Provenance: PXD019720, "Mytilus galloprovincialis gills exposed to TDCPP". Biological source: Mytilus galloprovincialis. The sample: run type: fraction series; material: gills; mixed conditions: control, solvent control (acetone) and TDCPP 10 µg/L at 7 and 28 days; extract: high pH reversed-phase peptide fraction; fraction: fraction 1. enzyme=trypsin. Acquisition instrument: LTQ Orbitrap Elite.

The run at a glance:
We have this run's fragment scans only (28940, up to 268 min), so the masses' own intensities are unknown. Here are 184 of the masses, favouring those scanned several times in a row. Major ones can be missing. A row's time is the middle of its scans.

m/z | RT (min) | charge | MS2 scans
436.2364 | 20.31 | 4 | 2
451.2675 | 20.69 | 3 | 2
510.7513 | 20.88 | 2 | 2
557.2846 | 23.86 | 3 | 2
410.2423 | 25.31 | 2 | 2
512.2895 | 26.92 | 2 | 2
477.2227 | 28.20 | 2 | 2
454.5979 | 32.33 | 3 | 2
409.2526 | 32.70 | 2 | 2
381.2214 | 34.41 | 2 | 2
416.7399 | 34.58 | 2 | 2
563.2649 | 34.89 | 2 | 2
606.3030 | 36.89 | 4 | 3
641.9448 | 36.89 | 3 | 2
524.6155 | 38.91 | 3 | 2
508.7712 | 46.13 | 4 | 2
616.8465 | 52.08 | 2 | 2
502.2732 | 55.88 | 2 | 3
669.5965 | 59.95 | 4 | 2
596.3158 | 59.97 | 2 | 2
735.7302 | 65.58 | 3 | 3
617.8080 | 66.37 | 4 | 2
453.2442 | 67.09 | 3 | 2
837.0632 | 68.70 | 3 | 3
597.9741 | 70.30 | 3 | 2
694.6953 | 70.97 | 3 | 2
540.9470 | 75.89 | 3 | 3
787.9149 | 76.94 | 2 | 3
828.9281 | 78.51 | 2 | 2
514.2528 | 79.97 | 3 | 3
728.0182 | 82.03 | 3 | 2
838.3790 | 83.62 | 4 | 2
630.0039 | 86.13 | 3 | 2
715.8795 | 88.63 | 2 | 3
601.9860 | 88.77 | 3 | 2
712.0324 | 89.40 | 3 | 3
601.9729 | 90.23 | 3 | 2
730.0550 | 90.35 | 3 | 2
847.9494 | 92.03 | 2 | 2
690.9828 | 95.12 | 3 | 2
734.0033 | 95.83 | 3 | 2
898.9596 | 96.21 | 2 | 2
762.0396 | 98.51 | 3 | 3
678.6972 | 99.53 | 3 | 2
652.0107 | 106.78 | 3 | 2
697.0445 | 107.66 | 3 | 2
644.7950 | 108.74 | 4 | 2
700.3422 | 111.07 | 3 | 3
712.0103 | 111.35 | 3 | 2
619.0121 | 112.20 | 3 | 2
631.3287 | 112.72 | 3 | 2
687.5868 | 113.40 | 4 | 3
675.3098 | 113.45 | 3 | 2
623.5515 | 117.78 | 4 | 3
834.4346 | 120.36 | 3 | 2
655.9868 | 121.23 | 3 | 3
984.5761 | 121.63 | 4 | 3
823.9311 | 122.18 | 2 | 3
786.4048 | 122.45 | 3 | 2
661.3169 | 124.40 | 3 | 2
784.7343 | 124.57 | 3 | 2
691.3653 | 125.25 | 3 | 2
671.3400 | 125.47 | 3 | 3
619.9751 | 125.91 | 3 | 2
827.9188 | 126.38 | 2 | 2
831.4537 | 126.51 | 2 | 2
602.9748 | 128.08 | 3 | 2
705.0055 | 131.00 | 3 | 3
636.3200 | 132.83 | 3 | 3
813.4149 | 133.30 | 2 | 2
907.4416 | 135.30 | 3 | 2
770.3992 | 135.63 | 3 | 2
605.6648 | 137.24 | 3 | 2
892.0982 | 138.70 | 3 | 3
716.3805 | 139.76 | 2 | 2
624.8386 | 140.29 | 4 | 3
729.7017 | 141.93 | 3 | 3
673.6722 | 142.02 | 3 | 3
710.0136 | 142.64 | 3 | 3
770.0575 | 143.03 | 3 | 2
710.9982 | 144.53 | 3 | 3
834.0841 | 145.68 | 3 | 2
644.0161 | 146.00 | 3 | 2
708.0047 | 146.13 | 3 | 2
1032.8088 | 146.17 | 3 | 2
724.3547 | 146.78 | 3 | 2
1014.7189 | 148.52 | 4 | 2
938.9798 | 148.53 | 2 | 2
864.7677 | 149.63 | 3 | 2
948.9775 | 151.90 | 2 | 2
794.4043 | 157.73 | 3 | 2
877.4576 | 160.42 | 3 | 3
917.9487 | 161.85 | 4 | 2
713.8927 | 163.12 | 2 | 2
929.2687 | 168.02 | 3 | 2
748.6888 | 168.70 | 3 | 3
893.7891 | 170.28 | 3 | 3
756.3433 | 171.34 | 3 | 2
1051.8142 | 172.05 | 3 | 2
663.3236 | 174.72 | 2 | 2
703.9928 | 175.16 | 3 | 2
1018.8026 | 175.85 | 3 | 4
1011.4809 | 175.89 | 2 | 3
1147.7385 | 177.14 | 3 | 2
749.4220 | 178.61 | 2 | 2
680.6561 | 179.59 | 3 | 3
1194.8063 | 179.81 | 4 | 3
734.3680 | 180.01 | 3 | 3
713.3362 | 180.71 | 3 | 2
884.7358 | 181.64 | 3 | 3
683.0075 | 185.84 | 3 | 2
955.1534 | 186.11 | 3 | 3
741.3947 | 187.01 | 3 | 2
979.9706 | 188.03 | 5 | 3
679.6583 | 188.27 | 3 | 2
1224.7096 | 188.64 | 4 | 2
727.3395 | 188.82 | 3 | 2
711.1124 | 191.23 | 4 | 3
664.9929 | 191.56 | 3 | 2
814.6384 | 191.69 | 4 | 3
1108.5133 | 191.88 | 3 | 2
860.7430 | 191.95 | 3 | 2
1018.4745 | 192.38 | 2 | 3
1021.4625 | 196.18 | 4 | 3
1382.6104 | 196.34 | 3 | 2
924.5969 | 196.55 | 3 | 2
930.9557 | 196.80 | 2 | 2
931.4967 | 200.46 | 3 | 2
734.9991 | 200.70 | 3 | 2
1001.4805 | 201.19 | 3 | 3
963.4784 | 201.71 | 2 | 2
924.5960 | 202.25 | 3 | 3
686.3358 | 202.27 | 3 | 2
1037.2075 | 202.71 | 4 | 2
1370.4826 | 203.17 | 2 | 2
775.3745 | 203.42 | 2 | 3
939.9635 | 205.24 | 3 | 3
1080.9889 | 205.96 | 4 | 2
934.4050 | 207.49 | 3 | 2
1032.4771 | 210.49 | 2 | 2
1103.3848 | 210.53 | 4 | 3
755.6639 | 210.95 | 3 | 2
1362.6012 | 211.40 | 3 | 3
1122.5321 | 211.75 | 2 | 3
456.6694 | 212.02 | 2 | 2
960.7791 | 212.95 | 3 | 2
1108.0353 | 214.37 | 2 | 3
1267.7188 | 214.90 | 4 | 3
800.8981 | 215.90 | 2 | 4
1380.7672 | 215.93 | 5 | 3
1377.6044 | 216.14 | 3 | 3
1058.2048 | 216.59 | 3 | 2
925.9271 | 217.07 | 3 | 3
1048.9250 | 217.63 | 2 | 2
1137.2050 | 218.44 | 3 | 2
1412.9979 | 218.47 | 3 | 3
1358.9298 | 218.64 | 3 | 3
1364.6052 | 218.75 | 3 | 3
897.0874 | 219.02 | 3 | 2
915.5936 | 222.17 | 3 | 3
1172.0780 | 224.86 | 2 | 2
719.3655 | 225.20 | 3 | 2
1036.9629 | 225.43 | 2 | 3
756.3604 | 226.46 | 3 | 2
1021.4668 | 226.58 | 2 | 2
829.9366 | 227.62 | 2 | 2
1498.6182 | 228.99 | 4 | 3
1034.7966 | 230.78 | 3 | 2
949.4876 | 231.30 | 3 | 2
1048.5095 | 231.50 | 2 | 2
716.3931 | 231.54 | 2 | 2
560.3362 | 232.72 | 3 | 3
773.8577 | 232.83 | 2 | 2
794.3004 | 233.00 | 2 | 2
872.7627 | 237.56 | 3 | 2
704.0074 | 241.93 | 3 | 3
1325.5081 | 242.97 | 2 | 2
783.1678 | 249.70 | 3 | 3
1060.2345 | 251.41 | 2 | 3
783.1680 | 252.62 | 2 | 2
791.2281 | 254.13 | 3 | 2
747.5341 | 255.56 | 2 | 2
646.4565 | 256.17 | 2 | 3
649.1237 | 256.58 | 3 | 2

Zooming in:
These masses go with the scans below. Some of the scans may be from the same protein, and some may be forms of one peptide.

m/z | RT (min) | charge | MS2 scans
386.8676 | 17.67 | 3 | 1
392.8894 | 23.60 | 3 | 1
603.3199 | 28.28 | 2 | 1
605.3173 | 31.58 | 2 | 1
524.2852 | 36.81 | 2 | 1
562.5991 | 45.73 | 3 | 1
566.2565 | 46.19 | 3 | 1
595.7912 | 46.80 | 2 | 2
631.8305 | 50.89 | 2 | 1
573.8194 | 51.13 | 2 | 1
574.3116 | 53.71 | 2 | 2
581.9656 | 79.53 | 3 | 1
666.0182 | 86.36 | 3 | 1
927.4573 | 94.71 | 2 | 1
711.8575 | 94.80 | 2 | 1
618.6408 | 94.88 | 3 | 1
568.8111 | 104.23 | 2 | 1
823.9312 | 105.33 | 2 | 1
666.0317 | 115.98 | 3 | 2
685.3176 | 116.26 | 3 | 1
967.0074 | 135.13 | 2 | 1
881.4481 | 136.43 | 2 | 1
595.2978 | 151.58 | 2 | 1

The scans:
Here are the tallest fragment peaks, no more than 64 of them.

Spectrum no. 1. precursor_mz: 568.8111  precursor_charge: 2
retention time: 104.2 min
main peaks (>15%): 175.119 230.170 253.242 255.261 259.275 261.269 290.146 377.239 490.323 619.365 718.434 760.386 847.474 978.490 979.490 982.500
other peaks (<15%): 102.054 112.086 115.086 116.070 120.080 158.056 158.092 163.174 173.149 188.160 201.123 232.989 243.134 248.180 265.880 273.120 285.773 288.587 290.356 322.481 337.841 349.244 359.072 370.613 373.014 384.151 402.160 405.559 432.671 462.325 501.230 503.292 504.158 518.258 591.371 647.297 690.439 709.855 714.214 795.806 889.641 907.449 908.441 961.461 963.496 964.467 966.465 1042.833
Potential peptides:
  [+229.1629]-FLEDLDR [tentative]
What each peak is:
mz,ion
619.365,b3
175.119,y1
230.170,cleaved tag
290.146,y2
377.239,b1
760.386,y6
490.323,b2
847.474,b5
518.258,y4
158.092,y1-17
349.244,a1
273.120,y2-17
102.054,Imm-E
647.297,y5
591.371,a3
120.080,Imm-F
462.325,a2
112.086,Imm-R-17
501.230,y4-17

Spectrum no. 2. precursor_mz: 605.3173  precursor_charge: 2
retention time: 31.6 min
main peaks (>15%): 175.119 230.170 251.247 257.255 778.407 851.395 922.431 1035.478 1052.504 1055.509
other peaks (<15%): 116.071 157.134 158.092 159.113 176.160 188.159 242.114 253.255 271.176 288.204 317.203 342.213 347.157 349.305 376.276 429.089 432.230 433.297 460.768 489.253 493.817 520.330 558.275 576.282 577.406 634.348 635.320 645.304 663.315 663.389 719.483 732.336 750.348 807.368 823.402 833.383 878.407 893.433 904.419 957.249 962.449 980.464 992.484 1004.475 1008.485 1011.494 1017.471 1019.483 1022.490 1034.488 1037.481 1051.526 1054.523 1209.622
Potential peptides:
  [+229.1629]-SDGSSSTAIR [leaning]
What each peak is:
mz,ion
778.407,y8
175.119,y1
230.170,cleaved tag
851.395,b7
922.431,b8
833.383,b7-18
1209.622,parent
750.348,b6
663.315,b5
732.336,b6-18
893.433,y9
432.230,b2
823.402,a7
576.282,b4
904.419,b8-18
271.176,y2-17
645.304,b5-18
158.092,y1-17
635.320,a5
317.203,b1
489.253,b3
342.213,y3-17
288.204,y2
558.275,b4-18
634.348,y6
347.157,int(SSTA)

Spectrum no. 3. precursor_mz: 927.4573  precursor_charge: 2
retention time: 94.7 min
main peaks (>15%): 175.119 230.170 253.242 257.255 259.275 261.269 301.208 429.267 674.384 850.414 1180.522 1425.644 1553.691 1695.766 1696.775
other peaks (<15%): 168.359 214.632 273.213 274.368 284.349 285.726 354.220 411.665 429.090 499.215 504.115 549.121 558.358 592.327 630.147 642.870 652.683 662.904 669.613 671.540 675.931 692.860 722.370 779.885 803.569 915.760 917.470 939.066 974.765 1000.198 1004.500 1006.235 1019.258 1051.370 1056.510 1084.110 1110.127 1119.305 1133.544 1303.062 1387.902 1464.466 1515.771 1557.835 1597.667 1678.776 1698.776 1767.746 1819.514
Potential peptides:
  [+229.1629]-AQYEESQDSVEALR [confident]
What each peak is:
mz,ion
230.170,cleaved tag
674.384,y6
1425.644,y12
175.119,y1
429.267,b2
1553.691,y13
850.414,b5
301.208,b1
1180.522,b8
273.213,a1
1133.544,y10
1004.500,y9
917.470,y8
592.327,b3

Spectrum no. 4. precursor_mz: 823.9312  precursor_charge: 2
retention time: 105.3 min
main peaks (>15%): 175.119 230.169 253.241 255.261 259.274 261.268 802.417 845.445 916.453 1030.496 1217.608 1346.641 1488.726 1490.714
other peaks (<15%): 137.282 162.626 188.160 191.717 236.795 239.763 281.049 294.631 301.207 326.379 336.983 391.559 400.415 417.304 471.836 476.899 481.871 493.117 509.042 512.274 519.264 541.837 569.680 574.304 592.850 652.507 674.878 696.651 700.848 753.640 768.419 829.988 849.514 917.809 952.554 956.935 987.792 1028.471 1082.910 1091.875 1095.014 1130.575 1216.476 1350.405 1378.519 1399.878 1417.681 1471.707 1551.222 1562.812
Potential peptides:
  [+229.1629]-AESGLDGGNLSLER [confident]
What each peak is:
mz,ion
845.445,y8
1217.608,y12
230.169,cleaved tag
802.417,b6
1030.496,b9
175.119,y1
916.453,b8
1346.641,y13
1130.575,y11
574.304,b4
301.207,b1

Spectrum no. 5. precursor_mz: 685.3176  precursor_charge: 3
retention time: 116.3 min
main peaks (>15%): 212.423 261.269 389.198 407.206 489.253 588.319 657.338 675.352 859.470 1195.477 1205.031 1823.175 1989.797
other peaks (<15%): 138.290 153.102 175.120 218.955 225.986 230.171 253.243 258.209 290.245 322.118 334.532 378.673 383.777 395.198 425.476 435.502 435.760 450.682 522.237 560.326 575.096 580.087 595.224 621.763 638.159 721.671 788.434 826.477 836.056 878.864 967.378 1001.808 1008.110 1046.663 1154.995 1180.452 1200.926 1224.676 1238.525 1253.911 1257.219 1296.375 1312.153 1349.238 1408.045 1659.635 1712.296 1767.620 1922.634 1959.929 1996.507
Potential peptides:
  [+229.1629]-DSGVSLAPMSENDDTMR [confident]
What each peak is:
mz,ion
675.352,b5
1195.477,y10
657.338,b5-18
489.253,b3
588.319,b4
859.470,b7
407.206,y3
389.198,y3-18
522.237,y4
967.378,y8
788.434,b6
230.171,cleaved tag
175.120,y1
560.326,a4

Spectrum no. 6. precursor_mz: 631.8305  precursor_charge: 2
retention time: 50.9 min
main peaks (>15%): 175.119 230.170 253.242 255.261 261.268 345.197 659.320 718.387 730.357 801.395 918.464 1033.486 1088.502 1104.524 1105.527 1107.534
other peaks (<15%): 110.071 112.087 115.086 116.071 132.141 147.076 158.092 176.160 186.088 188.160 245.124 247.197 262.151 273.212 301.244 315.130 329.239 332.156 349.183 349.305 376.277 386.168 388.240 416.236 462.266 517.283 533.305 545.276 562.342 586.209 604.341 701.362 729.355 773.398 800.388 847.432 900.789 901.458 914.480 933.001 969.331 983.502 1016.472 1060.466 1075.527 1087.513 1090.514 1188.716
Potential peptides:
  [+229.1629]-DAENAALSSR [confident]
What each peak is:
mz,ion
918.464,y9
801.395,b6
659.320,b4
730.357,b5
230.170,cleaved tag
718.387,y7
175.119,y1
345.197,b1
545.276,b3
158.092,y1-17
701.362,y7-17
245.124,y2-17
914.480,b7
332.156,y3-17
604.341,y6
773.398,a6
533.305,y5
416.236,b2
349.183,y3
517.283,a3
388.240,a2
386.168,int(AENA)
315.130,int(AEN)
186.088,int(NA)
262.151,y2
847.432,y8
462.266,y4
112.087,Imm-R-17
983.502,b8-18

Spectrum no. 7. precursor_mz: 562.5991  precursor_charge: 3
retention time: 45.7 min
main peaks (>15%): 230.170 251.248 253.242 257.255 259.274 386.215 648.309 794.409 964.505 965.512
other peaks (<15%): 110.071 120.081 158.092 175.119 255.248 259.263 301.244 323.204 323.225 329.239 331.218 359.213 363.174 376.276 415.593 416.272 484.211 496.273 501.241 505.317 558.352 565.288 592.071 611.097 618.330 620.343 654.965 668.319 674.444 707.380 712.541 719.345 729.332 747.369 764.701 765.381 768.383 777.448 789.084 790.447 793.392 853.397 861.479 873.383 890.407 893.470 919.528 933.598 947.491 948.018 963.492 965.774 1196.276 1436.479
Potential peptides:
  [+229.1629]-EHGDGAGNAFDGPGR [confident]
What each peak is:
mz,ion
386.215,y4
230.170,cleaved tag
648.309,y6
175.119,y1
501.241,y5
719.345,y7
853.397,b7
668.319,b4
890.407,y9
158.092,y1-17
496.273,b2
120.081,Imm-F
359.213,b1
363.174,b5(2+)
110.071,Imm-H
331.218,a1
873.383,y9-17
484.211,y5-17

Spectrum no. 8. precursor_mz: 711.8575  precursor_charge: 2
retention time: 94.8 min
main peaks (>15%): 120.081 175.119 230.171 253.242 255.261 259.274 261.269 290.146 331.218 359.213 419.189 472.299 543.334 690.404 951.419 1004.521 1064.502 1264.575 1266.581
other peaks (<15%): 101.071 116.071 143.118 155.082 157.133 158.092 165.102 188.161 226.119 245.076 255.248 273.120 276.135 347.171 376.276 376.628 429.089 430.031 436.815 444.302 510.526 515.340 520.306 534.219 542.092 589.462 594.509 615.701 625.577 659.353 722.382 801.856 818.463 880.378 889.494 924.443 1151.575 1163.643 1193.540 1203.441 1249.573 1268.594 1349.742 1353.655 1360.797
Potential peptides:
  [+229.1629]-EIAFQADEDR [confident]
What each peak is:
mz,ion
175.119,y1
543.334,b3
230.171,cleaved tag
1064.502,y9
359.213,b1
419.189,y3
290.146,y2
331.218,a1
951.419,y8
120.081,Imm-F
690.404,b4
472.299,b2
1004.521,b7
158.092,y1-17
880.378,y7
818.463,b5
273.120,y2-17
444.302,a2
101.071,Imm-Q
889.494,b6
515.340,a3
347.171,int(AFQ)
534.219,y4

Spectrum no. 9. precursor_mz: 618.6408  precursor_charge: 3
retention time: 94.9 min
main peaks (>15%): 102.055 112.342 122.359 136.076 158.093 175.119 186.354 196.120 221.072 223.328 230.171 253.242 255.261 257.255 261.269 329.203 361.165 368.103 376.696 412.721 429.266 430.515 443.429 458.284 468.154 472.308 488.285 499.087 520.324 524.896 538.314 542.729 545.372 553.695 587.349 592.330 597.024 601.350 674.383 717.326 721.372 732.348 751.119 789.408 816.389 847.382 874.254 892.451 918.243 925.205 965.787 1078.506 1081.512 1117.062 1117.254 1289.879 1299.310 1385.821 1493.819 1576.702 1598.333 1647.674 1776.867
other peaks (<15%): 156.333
Same neutral mass as scan 3, in a different charge state and at about the same time. Recurring here: scan 3's b2, b3, y1 and y6.
Potential peptides:
  [+229.1629]-AQYEESQDSVEALR [confident]
What each peak is:
mz,ion
592.330,b3
429.266,b2
789.408,y7
136.076,Imm-Y
175.119,y1
721.372,b4
230.171,cleaved tag
674.383,y6
102.055,Imm-E
488.285,y4
587.349,y5
158.093,y1-17

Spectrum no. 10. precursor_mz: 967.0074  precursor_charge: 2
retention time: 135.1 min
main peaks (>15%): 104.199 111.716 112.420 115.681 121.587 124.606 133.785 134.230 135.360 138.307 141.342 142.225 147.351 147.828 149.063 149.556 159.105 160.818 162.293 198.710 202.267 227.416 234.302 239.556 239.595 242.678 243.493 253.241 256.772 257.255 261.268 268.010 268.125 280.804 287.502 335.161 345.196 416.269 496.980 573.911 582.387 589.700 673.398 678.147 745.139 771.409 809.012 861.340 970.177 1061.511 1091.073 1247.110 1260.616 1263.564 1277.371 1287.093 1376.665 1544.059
Potential peptides:
  [+229.1629]-DVLLSDESGN[+0.9840]GQVTLR [leaning]
What each peak is:
mz,ion
673.398,y6
1061.511,y10
1260.616,b10
1376.665,y13
1263.564,y12
771.409,y7-17
345.196,b1
416.269,a2

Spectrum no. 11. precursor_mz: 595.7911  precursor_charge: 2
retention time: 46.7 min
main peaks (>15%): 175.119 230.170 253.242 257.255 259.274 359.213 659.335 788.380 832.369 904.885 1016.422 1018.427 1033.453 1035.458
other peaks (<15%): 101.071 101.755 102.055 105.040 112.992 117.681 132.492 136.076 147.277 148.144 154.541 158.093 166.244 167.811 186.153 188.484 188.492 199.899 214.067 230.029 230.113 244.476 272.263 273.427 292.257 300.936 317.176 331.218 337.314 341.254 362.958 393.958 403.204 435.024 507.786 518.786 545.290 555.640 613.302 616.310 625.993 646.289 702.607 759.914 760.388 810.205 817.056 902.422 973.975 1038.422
Potential peptides:
  [+229.1629]-EWNENNR [confident]
What each peak is:
mz,ion
230.170,cleaved tag
659.335,b3
175.119,y1
832.369,y6
359.213,b1
788.380,b4
102.055,Imm-E
331.218,a1
902.422,b5
646.289,y5
545.290,b2
403.204,y3
158.093,y1-17

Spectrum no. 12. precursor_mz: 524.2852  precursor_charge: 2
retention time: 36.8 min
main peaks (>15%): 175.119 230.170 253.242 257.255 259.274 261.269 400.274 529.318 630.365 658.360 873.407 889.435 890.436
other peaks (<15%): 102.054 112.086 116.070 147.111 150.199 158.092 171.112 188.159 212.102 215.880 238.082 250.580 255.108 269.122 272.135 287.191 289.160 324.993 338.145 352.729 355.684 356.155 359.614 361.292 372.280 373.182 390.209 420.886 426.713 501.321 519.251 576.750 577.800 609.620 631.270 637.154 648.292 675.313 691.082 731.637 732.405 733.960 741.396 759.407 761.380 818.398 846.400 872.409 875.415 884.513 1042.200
Potential peptides:
  [+229.1629]-GLEETNR [confident]
What each peak is:
mz,ion
175.119,y1
658.360,b4
529.318,b3
230.170,cleaved tag
630.365,a4
400.274,b2
519.251,y4
759.407,b5
390.209,y3
102.054,Imm-E
272.135,y2-17
372.280,a2
158.092,y1-17
287.191,b1
112.086,Imm-R-17
741.396,b5-18
648.292,y5
761.380,y6
501.321,a3
373.182,y3-17
289.160,y2
631.270,y5-17

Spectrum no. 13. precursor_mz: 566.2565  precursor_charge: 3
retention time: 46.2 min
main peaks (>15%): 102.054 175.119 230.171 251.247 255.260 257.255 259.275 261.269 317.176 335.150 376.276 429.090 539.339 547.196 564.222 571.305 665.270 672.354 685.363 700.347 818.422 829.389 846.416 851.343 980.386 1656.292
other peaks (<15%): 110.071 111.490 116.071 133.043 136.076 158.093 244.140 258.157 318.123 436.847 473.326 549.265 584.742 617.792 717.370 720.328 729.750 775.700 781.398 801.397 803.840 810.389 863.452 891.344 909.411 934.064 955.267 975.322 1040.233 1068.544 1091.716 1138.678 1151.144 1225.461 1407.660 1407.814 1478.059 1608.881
Potential peptides:
  [+229.1629]-RSDEEWTNDC[+57.0215]R [confident]
What each peak is:
mz,ion
335.150,y2
846.416,b5
665.270,y5
175.119,y1
829.389,b5-17
700.347,b4-17
851.343,y6
102.054,Imm-E
818.422,a5
571.305,b3-17
564.222,y4
230.171,cleaved tag
980.386,y7
547.196,y4-17
158.093,y1-17
717.370,b4
318.123,y2-17
133.043,Imm-C(cam)

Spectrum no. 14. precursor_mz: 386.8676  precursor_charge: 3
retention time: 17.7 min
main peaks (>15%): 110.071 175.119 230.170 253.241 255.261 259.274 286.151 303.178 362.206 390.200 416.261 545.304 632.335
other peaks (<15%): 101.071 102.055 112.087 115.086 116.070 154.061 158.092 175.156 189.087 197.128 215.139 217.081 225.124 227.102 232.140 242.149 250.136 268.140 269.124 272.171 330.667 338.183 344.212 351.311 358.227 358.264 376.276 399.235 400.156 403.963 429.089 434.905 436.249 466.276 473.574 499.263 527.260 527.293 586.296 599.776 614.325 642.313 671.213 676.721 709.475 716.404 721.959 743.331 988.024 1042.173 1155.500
Potential peptides:
  [+229.1629]-C[+57.0215]HSEIQR [confident]
What each peak is:
mz,ion
110.071,Imm-H
632.335,y5
390.200,b1
416.261,y3
545.304,y4
175.119,y1
230.170,cleaved tag
362.206,a1
286.151,y2-17
303.178,y2
527.260,b2
499.263,a2
158.092,y1-17
217.081,int(SE)
527.293,y4-18
189.087,int(SE-28)
614.325,y5-18
242.149,int(IQ)
101.071,Imm-Q
102.055,Imm-E
112.087,Imm-R-17
586.296,a3
743.331,b4
399.235,y3-17

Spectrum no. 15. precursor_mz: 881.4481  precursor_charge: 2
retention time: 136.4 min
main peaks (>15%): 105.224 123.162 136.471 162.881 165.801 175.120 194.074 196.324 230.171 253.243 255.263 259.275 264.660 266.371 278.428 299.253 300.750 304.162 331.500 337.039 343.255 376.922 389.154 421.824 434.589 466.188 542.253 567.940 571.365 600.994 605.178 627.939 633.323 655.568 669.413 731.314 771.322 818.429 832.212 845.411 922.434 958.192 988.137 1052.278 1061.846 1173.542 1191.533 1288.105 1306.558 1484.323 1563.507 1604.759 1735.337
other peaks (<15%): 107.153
Potential peptides:
  [+229.1629]-LIN[+0.9840]C[+57.0215]SVPDTIDER [confident]
What each peak is:
mz,ion
304.162,y2
571.365,b3
1191.533,y10
1306.558,y11
845.411,y7
230.171,cleaved tag
633.323,y5
175.120,y1
818.429,b5
343.255,b1
731.314,y6-17

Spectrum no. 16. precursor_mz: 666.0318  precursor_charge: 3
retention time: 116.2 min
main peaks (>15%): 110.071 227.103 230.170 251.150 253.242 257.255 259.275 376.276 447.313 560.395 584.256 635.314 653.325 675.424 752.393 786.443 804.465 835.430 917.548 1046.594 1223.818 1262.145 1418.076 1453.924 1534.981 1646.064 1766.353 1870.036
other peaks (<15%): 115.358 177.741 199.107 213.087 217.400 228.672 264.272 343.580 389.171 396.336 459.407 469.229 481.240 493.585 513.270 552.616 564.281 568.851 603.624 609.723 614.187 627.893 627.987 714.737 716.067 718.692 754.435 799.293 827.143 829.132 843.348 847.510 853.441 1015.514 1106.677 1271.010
Potential peptides:
  IHTETAVTPELEDLAK[+229.1629] [confident]
What each peak is:
mz,ion
447.313,y2
376.276,y1
675.424,y4
227.103,int(PE)
653.325,b6
560.395,y3
804.465,y5
752.393,b7
917.548,y6
251.150,b2
635.314,b6-18
584.256,int(PELED)
230.170,cleaved tag
1046.594,y7
835.430,b8-18
110.071,Imm-H
853.441,b8
481.240,b4
469.229,int(PELE)
564.281,b5-18
199.107,int(TP)

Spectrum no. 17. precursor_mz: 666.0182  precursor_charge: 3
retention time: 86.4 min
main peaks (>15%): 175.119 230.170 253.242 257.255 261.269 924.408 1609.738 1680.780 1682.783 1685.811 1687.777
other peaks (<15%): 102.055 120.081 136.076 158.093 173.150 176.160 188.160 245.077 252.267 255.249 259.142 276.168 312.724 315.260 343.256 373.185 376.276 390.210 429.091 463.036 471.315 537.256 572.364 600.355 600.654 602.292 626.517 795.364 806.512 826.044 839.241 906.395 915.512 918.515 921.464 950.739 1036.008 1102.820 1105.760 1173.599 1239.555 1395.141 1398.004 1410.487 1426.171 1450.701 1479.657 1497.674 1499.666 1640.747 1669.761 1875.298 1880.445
Potential peptides:
  [+229.1629]-LQEK[+229.1629]DEEFENTR [confident]
What each peak is:
mz,ion
230.170,cleaved tag
924.408,y7
175.119,y1
795.364,y6
390.210,y3
343.256,b1
120.081,Imm-F
600.355,b3
315.260,a1
158.093,y1-17
471.315,b2
276.168,y2
373.185,y3-17
572.364,a3
906.395,y7-18
102.055,Imm-E
259.142,y2-17

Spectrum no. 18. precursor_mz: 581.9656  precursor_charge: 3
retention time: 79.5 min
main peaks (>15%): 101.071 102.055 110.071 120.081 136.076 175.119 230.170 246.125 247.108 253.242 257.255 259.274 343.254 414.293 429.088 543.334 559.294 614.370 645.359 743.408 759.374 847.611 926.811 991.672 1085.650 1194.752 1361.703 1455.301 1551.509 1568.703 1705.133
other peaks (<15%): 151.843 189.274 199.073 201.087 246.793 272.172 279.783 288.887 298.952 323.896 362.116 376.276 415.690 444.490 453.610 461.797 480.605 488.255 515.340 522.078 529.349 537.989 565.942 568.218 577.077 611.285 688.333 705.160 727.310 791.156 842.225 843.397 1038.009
Potential peptides:
  [+229.1629]-LAEAEQNAEAANQR [confident]
What each peak is:
mz,ion
614.370,b4
543.334,b3
743.408,b5
559.294,y5
102.055,Imm-E
175.119,y1
230.170,cleaved tag
101.071,Imm-Q
414.293,b2
759.374,y7
343.254,b1
488.255,y4
688.333,y6
515.340,a3

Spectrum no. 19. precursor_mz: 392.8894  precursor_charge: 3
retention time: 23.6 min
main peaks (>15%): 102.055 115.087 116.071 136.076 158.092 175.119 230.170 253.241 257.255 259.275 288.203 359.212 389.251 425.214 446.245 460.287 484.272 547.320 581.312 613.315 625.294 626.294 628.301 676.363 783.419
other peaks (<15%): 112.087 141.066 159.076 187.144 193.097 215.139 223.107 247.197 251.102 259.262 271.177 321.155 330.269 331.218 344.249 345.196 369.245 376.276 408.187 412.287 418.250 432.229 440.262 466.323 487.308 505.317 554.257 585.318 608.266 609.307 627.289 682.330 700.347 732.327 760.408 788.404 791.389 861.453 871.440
Potential peptides:
  [+229.1629]-RDESATIR [confident]
What each peak is:
mz,ion
175.119,y1
484.272,b2-17
389.251,y3
230.170,cleaved tag
460.287,y4
547.320,y5
158.092,y1-17
613.315,b3-17
676.363,y6
102.055,Imm-E
288.203,y2
791.389,y7
271.177,y2-17
112.087,Imm-R-17
700.347,b4-17
871.440,b6-18
788.404,b5

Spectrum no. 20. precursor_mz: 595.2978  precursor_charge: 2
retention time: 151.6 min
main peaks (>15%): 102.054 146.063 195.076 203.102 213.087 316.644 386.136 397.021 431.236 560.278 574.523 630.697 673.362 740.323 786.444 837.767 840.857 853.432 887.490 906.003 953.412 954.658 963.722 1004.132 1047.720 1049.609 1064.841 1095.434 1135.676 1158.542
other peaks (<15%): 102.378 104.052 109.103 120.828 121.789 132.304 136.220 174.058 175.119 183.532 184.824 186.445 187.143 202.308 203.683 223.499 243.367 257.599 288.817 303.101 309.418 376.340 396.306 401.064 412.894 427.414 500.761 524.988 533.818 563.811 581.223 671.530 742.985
Potential peptides:
  [+42.0106]-METLLEQQR [confident]
What each peak is:
mz,ion
673.362,y5
560.278,y4
786.444,y6
887.490,y7
102.054,Imm-E
386.136,b3-18
146.063,a1
431.236,y3
174.058,b1
175.119,y1
104.052,Imm-M
303.101,b2

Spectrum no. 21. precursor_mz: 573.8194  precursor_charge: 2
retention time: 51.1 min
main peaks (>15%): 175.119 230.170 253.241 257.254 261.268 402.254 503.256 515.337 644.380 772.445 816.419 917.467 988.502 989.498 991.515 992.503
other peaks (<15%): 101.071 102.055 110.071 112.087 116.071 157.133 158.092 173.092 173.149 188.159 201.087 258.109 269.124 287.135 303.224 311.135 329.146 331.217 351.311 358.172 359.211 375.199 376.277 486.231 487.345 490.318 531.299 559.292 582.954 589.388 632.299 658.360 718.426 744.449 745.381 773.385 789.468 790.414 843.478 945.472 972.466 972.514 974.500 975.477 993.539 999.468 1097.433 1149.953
Potential peptides:
  [+229.1629]-TALEQAER [confident]
What each peak is:
mz,ion
175.119,y1
230.170,cleaved tag
644.380,b4
515.337,b3
772.445,b5
816.419,y7
402.254,b2
503.256,y4
331.217,b1
158.092,y1-17
843.478,b6
972.514,b7
745.381,y6
102.055,Imm-E
112.087,Imm-R-17
303.224,a1
101.071,Imm-Q
375.199,y3
487.345,a3
744.449,a5
632.299,y5
329.146,int(EQA)
358.172,y3-17
486.231,y4-17
287.135,y2-17
311.135,int(EQA-18)

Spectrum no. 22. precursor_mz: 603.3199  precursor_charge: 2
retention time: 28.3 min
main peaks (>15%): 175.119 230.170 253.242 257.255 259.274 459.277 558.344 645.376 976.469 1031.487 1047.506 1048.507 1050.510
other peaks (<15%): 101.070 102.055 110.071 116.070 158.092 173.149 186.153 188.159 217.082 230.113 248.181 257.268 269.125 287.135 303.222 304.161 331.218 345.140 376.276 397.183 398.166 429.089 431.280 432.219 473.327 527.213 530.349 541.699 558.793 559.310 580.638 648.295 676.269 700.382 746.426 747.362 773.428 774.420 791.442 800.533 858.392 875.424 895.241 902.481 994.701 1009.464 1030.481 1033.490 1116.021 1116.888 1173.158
Potential peptides:
  [+229.1629]-TQVSEQER [confident]
What each peak is:
mz,ion
175.119,y1
230.170,cleaved tag
558.344,b3
459.277,b2
645.376,b4
774.420,b5
875.424,y7
648.295,y5
746.426,a5
158.092,y1-17
902.481,b6
432.219,y3
747.362,y6
101.070,Imm-Q
530.349,a3
304.161,y2
331.218,b1
303.222,a1
858.392,y7-17
345.140,int(SEQ)
287.135,y2-17
102.055,Imm-E
431.280,a2

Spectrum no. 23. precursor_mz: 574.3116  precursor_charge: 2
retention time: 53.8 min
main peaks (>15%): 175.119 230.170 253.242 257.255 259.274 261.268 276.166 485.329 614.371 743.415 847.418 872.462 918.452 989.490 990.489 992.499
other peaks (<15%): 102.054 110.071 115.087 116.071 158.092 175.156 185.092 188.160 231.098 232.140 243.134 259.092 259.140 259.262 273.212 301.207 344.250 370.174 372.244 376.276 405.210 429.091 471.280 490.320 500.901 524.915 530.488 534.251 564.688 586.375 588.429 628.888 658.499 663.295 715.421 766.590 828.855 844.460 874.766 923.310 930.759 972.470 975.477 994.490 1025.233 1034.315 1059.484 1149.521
Potential peptides:
  [+229.1629]-AALEEETR [confident]
What each peak is:
mz,ion
614.371,b4
230.170,cleaved tag
175.119,y1
743.415,b5
276.166,y2
872.462,b6
847.418,y7
485.329,b3
372.244,b2
301.207,b1
102.054,Imm-E
534.251,y4
158.092,y1-17
715.421,a5
259.140,y2-17
405.210,y3
273.212,a1
586.375,a4
844.460,a6
344.250,a2
663.295,y5

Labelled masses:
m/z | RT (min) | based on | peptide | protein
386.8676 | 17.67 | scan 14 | [+229.1629]-C[+57.0215]HSEIQR | F-box protein 36 (A0A8B6GJP2)
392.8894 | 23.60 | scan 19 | [+229.1629]-RDESATIR | Eukaryotic translation initiation factor 3 subunit G (A0A8B6FYC3)
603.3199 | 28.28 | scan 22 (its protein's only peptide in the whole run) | [+229.1629]-TQVSEQER | Lectin, mannose-binding 1 (A0A8B6CGY0) (rests on one peptide)
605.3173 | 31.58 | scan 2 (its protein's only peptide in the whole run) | [+229.1629]-SDGSSSTAIR (uncertain) | a variant or close relative of Apextrin C-terminal domain-containing protein (A0A8B6C2D5), if the peptide is right (rests on one peptide)
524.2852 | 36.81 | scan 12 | [+229.1629]-GLEETNR | MHC
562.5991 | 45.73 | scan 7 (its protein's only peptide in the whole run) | [+229.1629]-EHGDGAGNAFDGPGR | Matrix metalloproteinase-14 (Membrane-inserted) (A0A8B6GWE8) (rests on one peptide)
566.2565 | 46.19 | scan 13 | [+229.1629]-RSDEEWTNDC[+57.0215]R | EF-hand domain-containing protein (A0A8B6CHE5)
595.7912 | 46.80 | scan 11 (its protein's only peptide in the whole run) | [+229.1629]-EWNENNR | Amine oxidase domain-containing protein (A0A8B6G0D3) (rests on one peptide)
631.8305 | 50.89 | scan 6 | [+229.1629]-DAENAALSSR | MHC
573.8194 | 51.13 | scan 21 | [+229.1629]-TALEQAER | MHC
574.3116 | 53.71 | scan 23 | [+229.1629]-AALEEETR | MHC
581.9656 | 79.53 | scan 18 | [+229.1629]-LAEAEQNAEAANQR | a variant or close relative of MHC
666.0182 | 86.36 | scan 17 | [+229.1629]-LQEK[+229.1629]DEEFENTR | MHC
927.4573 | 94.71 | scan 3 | [+229.1629]-AQYEESQDSVEALR | MHC
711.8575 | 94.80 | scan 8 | [+229.1629]-EIAFQADEDR | MHC
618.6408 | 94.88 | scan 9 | [+229.1629]-AQYEESQDSVEALR | MHC
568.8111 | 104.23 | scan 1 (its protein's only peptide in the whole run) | [+229.1629]-FLEDLDR (uncertain) | Uncharacterized protein (A0A8B6DH93), if the peptide is right (rests on one peptide)
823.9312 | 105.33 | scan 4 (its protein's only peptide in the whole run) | [+229.1629]-AESGLDGGNLSLER | Transglutaminase-like domain-containing protein (A0A8B6EUR9) (rests on one peptide)
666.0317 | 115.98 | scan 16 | IHTETAVTPELEDLAK[+229.1629] | F-box protein 36 (A0A8B6GJP2)
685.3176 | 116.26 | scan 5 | [+229.1629]-DSGVSLAPMSENDDTMR | Plastin-3 (A0A8B6C763)
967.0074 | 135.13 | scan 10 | [+229.1629]-DVLLSDESGN[+0.9840]GQVTLR (uncertain) | EF-hand domain-containing protein (A0A8B6CHE5), if the peptide is right
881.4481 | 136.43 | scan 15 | [+229.1629]-LIN[+0.9840]C[+57.0215]SVPDTIDER | Plastin-3 (A0A8B6C763)
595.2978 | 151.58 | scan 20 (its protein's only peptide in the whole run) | [+42.0106]-METLLEQQR | Splicing factor 3A subunit 3 (A0A8B6FGC6) (rests on one peptide)

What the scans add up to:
- Scans 3, 6, 8, 9, 12, 17, 18, 21 and 23: 8 peptides of Myosin heavy chain (MHC, Q9U0S7) or of its close relatives.
- Scans 5 and 15: 2 peptides of Plastin-3 (MGAL_10B016256, A0A8B6C763). These scans cover residues 166-178 and 312-328 of its 623 residues.
- Scans 14 and 16: 2 peptides of F-box protein 36 (MGAL_10B004627, A0A8B6GJP2). These scans cover residues 74-80 and 147-162 of its 187 residues.